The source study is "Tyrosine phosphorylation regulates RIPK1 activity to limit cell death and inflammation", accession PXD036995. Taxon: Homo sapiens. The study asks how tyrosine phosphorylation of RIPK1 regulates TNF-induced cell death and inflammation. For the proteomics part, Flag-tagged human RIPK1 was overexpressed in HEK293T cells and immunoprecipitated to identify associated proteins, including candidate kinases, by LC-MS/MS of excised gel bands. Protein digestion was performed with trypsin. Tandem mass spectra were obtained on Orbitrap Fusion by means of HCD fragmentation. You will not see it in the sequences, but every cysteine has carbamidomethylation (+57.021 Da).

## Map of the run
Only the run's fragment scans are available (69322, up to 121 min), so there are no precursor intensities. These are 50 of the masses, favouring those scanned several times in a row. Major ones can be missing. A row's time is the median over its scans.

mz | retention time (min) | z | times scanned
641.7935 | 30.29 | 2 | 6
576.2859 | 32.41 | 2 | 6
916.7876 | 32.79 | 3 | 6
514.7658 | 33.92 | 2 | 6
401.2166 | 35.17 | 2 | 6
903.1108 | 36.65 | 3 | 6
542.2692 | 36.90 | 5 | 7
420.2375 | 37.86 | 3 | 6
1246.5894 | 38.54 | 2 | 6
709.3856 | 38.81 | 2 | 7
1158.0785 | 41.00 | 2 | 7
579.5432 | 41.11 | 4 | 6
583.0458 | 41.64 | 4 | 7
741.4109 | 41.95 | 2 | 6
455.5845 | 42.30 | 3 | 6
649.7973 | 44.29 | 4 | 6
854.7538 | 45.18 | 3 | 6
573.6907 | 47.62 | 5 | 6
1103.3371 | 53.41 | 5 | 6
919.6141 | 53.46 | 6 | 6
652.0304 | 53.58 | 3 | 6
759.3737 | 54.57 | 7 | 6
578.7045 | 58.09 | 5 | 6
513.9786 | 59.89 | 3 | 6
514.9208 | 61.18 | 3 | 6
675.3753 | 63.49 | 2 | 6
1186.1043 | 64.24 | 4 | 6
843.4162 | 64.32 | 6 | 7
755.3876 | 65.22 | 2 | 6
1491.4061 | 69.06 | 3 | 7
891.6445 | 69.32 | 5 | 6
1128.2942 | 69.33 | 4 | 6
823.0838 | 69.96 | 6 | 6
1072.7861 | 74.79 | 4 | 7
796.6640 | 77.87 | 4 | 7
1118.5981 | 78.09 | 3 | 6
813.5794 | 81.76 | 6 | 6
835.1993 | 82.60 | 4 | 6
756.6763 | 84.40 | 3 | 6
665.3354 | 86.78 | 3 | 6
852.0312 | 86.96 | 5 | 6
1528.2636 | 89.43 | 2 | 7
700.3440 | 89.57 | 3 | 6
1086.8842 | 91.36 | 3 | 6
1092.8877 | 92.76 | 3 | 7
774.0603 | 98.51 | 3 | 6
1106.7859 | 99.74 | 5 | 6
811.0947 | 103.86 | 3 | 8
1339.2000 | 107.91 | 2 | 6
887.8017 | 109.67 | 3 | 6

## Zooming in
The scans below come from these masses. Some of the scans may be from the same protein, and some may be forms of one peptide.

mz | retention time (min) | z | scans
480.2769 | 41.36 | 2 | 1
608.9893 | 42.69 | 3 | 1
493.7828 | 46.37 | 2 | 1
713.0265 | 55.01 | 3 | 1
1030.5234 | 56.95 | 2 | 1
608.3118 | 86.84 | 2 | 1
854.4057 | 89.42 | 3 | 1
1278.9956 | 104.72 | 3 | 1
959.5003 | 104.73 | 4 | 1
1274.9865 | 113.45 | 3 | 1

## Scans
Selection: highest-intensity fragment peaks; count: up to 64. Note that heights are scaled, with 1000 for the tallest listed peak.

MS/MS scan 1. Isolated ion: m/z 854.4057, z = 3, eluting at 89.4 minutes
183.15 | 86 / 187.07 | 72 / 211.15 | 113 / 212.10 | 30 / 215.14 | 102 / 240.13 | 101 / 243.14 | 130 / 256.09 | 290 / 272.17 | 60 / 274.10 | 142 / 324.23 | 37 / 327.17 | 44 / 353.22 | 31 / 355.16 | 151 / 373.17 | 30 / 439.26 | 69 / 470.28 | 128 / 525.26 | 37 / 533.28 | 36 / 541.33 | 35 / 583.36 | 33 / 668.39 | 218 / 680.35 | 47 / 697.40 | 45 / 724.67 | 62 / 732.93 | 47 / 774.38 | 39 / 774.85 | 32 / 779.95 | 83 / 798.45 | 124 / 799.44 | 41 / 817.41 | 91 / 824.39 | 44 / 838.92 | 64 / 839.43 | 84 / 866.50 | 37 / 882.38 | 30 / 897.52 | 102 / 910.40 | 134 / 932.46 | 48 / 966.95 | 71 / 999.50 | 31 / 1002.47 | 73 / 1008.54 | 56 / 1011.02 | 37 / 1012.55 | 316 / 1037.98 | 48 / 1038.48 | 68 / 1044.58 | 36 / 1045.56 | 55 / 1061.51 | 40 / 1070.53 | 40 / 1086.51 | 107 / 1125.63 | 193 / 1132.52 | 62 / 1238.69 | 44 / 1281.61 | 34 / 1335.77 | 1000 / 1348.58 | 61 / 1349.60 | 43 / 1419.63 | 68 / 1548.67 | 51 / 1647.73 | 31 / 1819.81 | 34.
Fragment matches: {"215.14": "a2", "240.13": "int. PAA", "243.14": "b2", "272.17": "y2", "353.22": "int. PAAL", "533.28": "y4", "680.35": "y5", "724.67": "y20+++", "774.85": "y13++", "799.44": "b8", "817.41": "y6", "824.39": "y14++", "910.40": "y16++", "966.95": "y17++", "1002.47": "y18++", "1037.98": "y19++", "1038.48": "y19++ isotope", "1086.51": "y20++", "1132.52": "y9", "1348.58": "y11", "1419.63": "y12", "1548.67": "y13", "1647.73": "y14", "1819.81": "y16"}
Peptide: ELFPAALGDVEASEAEDHFFNPR - 0.99
Source protein: Isoform 4 of WD repeat-containing protein 62 (WDR62, O43379-4)
Likely co-fragmented peptide: DASVPLIDVTNLPTPR (2+, m/z 854.47): b2 187.07, b3 274.10, b4 373.17, y4 470.28, y5 583.36, y7 798.45, y8 897.52, y9 1012.55, y10 1125.63, y12 1335.77

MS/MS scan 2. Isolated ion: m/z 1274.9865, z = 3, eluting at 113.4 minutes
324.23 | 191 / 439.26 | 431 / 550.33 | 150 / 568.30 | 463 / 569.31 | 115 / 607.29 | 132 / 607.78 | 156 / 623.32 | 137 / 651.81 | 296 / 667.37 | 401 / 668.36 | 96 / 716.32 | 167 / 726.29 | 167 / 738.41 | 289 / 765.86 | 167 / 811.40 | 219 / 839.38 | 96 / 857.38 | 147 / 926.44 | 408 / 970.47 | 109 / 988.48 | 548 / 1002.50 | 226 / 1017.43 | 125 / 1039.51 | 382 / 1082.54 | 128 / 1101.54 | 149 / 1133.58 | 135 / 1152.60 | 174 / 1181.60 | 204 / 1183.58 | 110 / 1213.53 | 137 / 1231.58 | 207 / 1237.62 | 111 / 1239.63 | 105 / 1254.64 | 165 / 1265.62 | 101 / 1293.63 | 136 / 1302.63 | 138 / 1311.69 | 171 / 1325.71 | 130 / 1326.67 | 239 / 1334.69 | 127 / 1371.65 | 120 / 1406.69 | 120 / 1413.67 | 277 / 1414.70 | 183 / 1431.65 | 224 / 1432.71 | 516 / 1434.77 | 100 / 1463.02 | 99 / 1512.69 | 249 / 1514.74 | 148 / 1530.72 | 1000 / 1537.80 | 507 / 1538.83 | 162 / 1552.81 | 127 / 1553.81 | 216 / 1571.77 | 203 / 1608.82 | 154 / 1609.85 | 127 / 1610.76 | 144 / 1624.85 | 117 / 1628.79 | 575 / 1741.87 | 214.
Fragment matches: none made
Peptide: no peptide assigned
Some peaks fit a peptide that may have been co-isolated: YTIYNSTGIQIGAYNYMEIGGTSSSLLDSTNTNFK (3+, m/z 1275.28): y5 623.32, y7 811.40, y10 1152.60, b11 1254.64, y14 1514.74, y17 1741.87

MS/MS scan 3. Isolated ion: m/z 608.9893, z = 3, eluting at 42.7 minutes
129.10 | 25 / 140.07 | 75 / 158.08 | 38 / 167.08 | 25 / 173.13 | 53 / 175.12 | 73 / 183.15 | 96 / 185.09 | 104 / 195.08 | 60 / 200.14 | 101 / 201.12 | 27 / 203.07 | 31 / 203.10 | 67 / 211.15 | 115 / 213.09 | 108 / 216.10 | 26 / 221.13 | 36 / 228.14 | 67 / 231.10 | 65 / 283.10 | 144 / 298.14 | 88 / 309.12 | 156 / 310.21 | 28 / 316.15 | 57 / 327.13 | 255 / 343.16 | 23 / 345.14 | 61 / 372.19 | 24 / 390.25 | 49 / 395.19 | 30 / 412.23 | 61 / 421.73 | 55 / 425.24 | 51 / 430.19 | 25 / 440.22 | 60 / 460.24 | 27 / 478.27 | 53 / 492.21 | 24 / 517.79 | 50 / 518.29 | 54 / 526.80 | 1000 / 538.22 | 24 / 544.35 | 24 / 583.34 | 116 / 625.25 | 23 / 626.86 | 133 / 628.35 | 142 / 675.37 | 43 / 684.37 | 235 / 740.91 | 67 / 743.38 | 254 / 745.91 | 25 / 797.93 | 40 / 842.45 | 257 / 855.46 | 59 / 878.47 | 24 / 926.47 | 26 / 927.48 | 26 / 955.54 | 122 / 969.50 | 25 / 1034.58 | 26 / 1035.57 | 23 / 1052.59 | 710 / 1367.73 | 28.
Fragment matches: {"173.13": "int. SL-CO", "175.12": "y1", "183.15": "int. LP-CO", "200.14": "int. NL-CO", "201.12": "int. SL", "203.07": "int. DS", "203.10": "a2", "211.15": "int. LP", "213.09": "b2-H2O", "216.10": "int. TN", "228.14": "int. NL", "231.10": "b2", "298.14": "int. LDS-H2O", "310.21": "int. PLV", "316.15": "int. LDS", "327.13": "b3-H2O", "343.16": "int. NLD", "345.14": "b3", "372.19": "y6++", "390.25": "y3", "421.73": "y7++", "425.24": "int. PLVD", "430.19": "int. NLDS", "440.22": "b4-H2O", "478.27": "y8++", "517.79": "y9-H2O++", "518.29": "y9-H2O++ isotope", "526.80": "y9++", "583.34": "y10++", "626.86": "y11++", "628.35": "y5", "675.37": "y12-H2O++", "684.37": "y12++", "740.91": "y13++", "743.38": "y6", "797.93": "y14++", "842.45": "y7", "955.54": "y8", "1034.58": "y9-H2O", "1035.57": "y9-NH3", "1052.59": "y9", "1367.73": "y12"}
Peptide: ETNLDSLPLVDTHSKR - 0.99
Source protein: Vimentin (VIM, P08670)

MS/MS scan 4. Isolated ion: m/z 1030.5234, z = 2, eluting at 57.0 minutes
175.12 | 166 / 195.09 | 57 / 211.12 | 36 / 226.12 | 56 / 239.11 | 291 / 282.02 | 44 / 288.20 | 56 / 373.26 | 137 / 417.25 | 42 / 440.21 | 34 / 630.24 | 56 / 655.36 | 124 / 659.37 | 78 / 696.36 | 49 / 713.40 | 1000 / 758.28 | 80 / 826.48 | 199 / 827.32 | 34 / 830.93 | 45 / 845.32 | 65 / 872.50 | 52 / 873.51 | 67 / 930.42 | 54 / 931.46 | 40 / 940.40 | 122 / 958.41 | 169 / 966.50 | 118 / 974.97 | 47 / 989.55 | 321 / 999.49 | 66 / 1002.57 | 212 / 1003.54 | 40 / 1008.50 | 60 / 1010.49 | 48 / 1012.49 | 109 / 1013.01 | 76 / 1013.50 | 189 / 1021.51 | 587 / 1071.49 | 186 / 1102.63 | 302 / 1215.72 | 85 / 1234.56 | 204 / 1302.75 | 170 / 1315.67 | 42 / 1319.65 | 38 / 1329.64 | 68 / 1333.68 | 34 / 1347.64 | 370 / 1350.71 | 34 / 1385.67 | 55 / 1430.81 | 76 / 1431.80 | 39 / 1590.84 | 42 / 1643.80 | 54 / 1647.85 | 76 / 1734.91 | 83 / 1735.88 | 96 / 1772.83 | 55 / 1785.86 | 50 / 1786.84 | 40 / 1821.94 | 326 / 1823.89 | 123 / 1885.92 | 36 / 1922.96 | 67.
Fragment matches: {"175.12": "y1", "211.12": "a2", "226.12": "int. PQ", "239.11": "b2", "373.26": "y3", "440.21": "int. PQDV", "630.24": "b6", "696.36": "y6-NH3", "713.40": "y6", "826.48": "y7", "827.32": "b8-H2O", "845.32": "b8", "940.40": "b9-H2O", "958.41": "b9", "989.55": "y8", "1021.51": "prec-H2O++", "1071.49": "b10", "1102.63": "y9", "1215.72": "y10", "1234.56": "b11", "1302.75": "y11", "1319.65": "a12", "1329.64": "b12-H2O", "1347.64": "b12", "1430.81": "y12", "1590.84": "y13", "1647.85": "y14", "1734.91": "y15", "1786.84": "b16", "1821.94": "y16", "1885.92": "b17", "1922.96": "y17"}
Peptide: HTSSGCQSIIYIPQDVVR - 0.99
Source protein: a variant or close relative of Inositol polyphosphate-4-phosphatase type I A (INPP4A, Q96PE3)

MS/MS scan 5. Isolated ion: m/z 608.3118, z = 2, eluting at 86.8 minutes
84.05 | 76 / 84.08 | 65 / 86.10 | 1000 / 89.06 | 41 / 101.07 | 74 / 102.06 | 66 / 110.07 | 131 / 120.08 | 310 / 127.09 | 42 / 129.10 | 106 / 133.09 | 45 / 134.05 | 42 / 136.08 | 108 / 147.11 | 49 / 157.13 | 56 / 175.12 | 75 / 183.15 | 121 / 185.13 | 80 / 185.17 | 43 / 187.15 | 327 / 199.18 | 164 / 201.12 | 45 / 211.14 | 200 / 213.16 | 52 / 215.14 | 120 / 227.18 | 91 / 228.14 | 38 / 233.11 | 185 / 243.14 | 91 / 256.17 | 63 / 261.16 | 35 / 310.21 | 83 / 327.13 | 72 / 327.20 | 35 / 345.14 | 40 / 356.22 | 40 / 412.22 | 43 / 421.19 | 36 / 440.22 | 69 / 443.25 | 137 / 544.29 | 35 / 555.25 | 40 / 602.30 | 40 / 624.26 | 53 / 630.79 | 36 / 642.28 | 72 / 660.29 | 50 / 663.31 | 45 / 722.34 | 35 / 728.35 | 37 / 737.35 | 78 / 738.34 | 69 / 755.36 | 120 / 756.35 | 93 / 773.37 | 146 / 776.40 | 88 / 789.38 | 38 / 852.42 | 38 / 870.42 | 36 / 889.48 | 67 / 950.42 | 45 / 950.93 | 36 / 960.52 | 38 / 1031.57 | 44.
Compared with scan 3, this peptide measures about 609.34 Da lighter. The peaks in common include that scan's b3. Moved by the same mass: that scan's y6 to 134.05 (y1 here), y7 to 233.11 (y2 here), y9 to 443.25 (y4 here).
Fragment matches: {"84.05": "E-H2O immonium", "86.10": "L/I immonium", "102.06": "a1", "134.05": "y1", "233.11": "y2", "310.21": "int. PLV", "327.13": "b3-H2O", "345.14": "b3", "440.22": "b4-H2O", "443.25": "y4", "555.25": "b5-H2O", "642.28": "b6-H2O", "660.29": "b6", "755.36": "b7-H2O", "756.35": "b7-NH3", "773.37": "b7", "852.42": "b8-H2O", "870.42": "b8"}
Peptide: ETNLDSLPLVD - 0.99
Source protein: Vimentin (VIM, P08670)

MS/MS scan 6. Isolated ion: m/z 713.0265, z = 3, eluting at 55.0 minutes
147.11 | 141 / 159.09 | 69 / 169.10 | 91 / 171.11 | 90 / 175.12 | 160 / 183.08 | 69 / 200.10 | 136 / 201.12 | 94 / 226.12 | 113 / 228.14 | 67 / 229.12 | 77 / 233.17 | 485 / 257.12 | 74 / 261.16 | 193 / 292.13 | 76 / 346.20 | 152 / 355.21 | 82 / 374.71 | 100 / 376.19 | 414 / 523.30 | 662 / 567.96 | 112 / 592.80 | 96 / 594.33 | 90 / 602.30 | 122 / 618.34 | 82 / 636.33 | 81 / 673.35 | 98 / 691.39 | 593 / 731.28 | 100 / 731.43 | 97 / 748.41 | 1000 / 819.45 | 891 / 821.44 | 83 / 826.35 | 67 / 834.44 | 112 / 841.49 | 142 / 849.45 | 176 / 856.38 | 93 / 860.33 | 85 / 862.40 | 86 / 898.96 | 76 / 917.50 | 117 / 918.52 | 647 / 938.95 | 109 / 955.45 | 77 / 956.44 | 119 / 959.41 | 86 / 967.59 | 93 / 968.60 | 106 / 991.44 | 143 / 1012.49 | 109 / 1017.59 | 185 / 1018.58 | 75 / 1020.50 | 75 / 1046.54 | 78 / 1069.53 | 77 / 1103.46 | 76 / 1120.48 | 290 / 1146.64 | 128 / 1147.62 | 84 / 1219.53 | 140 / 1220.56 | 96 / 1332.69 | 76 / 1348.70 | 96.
Fragment matches: {"147.11": "y1", "169.10": "int. PA", "171.11": "int. LG", "201.12": "y2-NH3", "226.12": "int. AGP", "228.14": "int. VAG", "229.12": "int. DL", "233.17": "a2", "261.16": "b2", "346.20": "y7++", "355.21": "y3", "374.71": "y8++", "376.19": "b3", "523.30": "y5", "594.33": "y6", "691.39": "y7", "748.41": "y8", "819.45": "y9", "862.40": "b8", "918.52": "y10", "938.95": "y19++", "991.44": "b9", "1012.49": "y20++", "1017.59": "y11", "1103.46": "b10-NH3", "1120.48": "b10", "1146.64": "y12"}
Peptide: IFDLGSDNEEVVAGPAPAHAK - 0.99
Source protein: F-box/WD repeat-containing protein 5 (FBXW5, Q969U6)

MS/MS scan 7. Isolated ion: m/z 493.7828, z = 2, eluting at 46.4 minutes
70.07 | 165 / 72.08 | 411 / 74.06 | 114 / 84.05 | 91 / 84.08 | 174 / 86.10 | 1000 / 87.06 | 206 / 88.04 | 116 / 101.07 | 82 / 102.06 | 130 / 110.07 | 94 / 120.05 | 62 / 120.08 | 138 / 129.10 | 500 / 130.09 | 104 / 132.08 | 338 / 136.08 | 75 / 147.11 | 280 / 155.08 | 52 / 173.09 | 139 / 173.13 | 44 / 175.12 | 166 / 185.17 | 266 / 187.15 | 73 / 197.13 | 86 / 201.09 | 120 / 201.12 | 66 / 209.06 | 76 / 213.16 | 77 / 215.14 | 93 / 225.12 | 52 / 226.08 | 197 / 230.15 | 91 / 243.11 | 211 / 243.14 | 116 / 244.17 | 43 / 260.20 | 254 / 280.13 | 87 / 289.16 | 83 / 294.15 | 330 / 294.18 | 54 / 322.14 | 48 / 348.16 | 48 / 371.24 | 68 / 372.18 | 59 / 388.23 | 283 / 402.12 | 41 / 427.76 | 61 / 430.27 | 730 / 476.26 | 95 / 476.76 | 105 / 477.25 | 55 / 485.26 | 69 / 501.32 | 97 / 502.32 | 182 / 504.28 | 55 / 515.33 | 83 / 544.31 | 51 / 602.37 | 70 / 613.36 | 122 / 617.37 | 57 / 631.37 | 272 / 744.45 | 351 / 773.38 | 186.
Fragment matches: {"84.05": "E-H2O immonium", "84.08": "K-NH3 immonium", "86.10": "L/I immonium", "87.06": "a1", "101.07": "Q immonium", "102.06": "E immonium", "129.10": "y1-H2O", "130.09": "y1-NH3", "147.11": "y1", "226.08": "b2-NH3", "243.11": "b2", "260.20": "y2", "371.24": "y3-H2O", "372.18": "int. ELE", "427.76": "y7-H2O++", "485.26": "prec-NH3++", "502.32": "y4", "613.36": "y5-H2O", "631.37": "y5", "744.45": "y6"}
Peptide: NQLELELK - 0.99
Source protein: Isoform 3 of Protein RUFY3 (RUFY3, Q7L099-3) (or a close relative)

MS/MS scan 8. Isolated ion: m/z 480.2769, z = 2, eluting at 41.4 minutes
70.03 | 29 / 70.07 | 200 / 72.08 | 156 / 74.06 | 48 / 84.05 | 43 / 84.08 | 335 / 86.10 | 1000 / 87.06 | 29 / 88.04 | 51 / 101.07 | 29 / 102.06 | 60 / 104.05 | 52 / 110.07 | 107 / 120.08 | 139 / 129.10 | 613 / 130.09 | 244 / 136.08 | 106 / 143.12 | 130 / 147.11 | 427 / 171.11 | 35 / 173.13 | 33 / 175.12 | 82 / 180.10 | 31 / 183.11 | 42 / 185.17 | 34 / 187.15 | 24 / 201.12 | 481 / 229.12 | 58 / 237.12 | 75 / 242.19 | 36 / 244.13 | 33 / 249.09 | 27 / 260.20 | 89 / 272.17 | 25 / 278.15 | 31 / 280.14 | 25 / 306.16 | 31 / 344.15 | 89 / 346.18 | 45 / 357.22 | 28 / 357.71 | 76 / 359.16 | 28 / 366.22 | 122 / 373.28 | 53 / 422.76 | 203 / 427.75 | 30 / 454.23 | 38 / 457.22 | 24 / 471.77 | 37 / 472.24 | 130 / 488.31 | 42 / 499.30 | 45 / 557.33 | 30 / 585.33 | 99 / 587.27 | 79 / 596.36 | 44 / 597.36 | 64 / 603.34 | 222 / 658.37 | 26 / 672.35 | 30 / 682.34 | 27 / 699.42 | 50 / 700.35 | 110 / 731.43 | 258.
Fragment matches: {"84.08": "K-NH3 immonium", "86.10": "L/I immonium", "88.04": "a1", "129.10": "y1-H2O", "130.09": "y1-NH3", "147.11": "y1", "201.12": "a2", "229.12": "b2", "242.19": "y2-H2O", "244.13": "int. KD", "260.20": "y2", "344.15": "int. DDL", "357.22": "b3", "357.71": "y6-NH3++", "359.16": "int. KDD", "366.22": "y6++", "373.28": "y3", "422.76": "y7++", "454.23": "b4-H2O", "471.77": "prec-NH3++", "472.24": "b4", "488.31": "y4", "585.33": "y5-H2O", "587.27": "b5", "603.34": "y5", "682.34": "b6-H2O", "700.35": "b6", "731.43": "y6"}
Peptide: DLKDDLIK - 0.99
Source protein: CDK2-associated and cullin domain-containing protein 1 (CACUL1, Q86Y37)

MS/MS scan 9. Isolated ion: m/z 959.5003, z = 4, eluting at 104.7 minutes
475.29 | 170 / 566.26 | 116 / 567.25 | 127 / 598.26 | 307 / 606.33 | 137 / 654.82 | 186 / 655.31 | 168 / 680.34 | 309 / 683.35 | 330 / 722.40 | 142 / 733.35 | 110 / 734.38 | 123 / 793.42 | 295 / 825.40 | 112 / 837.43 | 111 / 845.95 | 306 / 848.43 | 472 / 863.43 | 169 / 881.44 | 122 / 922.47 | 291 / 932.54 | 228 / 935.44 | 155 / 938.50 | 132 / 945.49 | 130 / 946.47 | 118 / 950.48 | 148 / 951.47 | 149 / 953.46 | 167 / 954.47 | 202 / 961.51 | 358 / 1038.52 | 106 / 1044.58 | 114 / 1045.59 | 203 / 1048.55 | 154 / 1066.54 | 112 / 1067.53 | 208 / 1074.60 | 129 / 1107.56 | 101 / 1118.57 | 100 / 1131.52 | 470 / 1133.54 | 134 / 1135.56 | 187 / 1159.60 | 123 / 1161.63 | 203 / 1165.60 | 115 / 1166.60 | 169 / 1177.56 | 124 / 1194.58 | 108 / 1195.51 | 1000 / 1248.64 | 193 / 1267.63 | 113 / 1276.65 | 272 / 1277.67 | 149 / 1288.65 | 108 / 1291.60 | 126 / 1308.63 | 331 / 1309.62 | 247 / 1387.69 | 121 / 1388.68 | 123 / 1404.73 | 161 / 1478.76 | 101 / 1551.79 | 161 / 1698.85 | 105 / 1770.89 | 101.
Fragment matches: {"475.29": "y4", "567.25": "b5", "606.33": "y5", "654.82": "b12++", "680.34": "b6", "734.38": "y6", "793.42": "b7", "848.43": "y7", "881.44": "b16-NH3++", "922.47": "b8", "961.51": "y8", "1074.60": "y9", "1161.63": "y10", "1177.56": "b11-NH3", "1194.58": "b11", "1276.65": "y11", "1291.60": "b12-NH3", "1308.63": "b12", "1387.69": "y12-NH3", "1404.73": "y12", "1551.79": "y13", "1698.85": "y14"}
Peptide: HAQTEIIEGTNNPIFLSSIAFFQDSLINQMTQVK - 0.99
Source protein: Inositol polyphosphate-4-phosphatase type I A (INPP4A, Q96PE3)

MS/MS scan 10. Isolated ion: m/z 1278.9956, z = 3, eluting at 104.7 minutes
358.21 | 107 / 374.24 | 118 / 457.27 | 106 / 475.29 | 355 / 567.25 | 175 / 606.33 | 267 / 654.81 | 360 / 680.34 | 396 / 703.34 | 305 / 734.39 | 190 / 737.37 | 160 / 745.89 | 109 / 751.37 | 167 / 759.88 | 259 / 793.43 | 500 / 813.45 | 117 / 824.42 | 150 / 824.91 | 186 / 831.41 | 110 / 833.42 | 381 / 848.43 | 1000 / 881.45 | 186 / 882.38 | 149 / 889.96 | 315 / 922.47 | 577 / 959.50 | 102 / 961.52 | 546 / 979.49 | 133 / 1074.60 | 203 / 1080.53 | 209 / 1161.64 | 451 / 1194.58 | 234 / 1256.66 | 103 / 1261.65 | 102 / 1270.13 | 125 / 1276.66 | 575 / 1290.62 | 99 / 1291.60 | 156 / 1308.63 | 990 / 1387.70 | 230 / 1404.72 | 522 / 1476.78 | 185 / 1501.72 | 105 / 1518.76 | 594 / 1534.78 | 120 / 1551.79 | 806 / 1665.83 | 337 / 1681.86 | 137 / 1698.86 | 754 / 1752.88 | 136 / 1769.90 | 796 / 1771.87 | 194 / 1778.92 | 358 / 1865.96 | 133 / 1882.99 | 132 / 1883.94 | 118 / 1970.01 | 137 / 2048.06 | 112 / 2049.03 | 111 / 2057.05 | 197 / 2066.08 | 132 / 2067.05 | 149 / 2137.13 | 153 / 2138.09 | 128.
Same neutral mass as scan 9, in a different charge state and at about the same time. The peaks in common include that scan's y7, y8, y9, y10, y11, y12, y13 and y14.
Fragment matches: {"358.21": "int. PIF", "374.24": "y3", "457.27": "int. TEII", "475.29": "y4", "567.25": "b5", "606.33": "y5", "654.81": "b12++", "680.34": "b6", "703.34": "b13++", "734.39": "y6", "751.37": "b14-NH3++", "759.88": "b14++", "793.43": "b7", "824.42": "b15-H2O++", "824.91": "b15-NH3++", "831.41": "y7-NH3", "833.42": "b15++", "848.43": "y7", "881.45": "b16-NH3++", "889.96": "b16++", "922.47": "b8", "961.52": "y8", "979.49": "b9", "1074.60": "y9", "1080.53": "b10", "1161.64": "y10", "1194.58": "b11", "1276.66": "y11", "1290.62": "b12-H2O", "1291.60": "b12-NH3", "1308.63": "b12", "1387.70": "y12-NH3", "1404.72": "y12", "1518.76": "b14", "1534.78": "y13-NH3", "1551.79": "y13", "1665.83": "b15", "1698.86": "y14", "1752.88": "y15-NH3", "1769.90": "y15", "1778.92": "b16", "1865.96": "b17", "1882.99": "y16", "1970.01": "y17", "2048.06": "b19-H2O", "2049.03": "b19-NH3", "2057.05": "y18", "2066.08": "b19"}
Peptide: HAQTEIIEGTNNPIFLSSIAFFQDSLINQMTQVK - 0.99
Source protein: Inositol polyphosphate-4-phosphatase type I A (INPP4A, Q96PE3)

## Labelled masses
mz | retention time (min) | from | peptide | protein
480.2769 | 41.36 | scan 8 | DLKDDLIK | CACUL1
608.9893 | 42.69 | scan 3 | ETNLDSLPLVDTHSKR | VIM
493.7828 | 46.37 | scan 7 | NQLELELK | RUFY3 (or a close relative)
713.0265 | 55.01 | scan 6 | IFDLGSDNEEVVAGPAPAHAK | FBXW5
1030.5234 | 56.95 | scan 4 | HTSSGCQSIIYIPQDVVR | a variant or close relative of INPP4A
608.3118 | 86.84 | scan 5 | ETNLDSLPLVD | VIM
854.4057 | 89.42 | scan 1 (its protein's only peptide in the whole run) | ELFPAALGDVEASEAEDHFFNPR | WDR62 (rests on one peptide)
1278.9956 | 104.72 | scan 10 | HAQTEIIEGTNNPIFLSSIAFFQDSLINQMTQVK | INPP4A
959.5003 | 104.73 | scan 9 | HAQTEIIEGTNNPIFLSSIAFFQDSLINQMTQVK | INPP4A
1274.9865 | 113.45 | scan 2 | unknown | -

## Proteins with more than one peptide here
- Scans 3 and 5: 2 peptides of Vimentin (VIM, P08670). These scans cover residues 425-440 of its 466 residues.
- Scans 4, 9 and 10: 2 peptides of Inositol polyphosphate-4-phosphatase type I A (INPP4A, Q96PE3) or of its close relatives.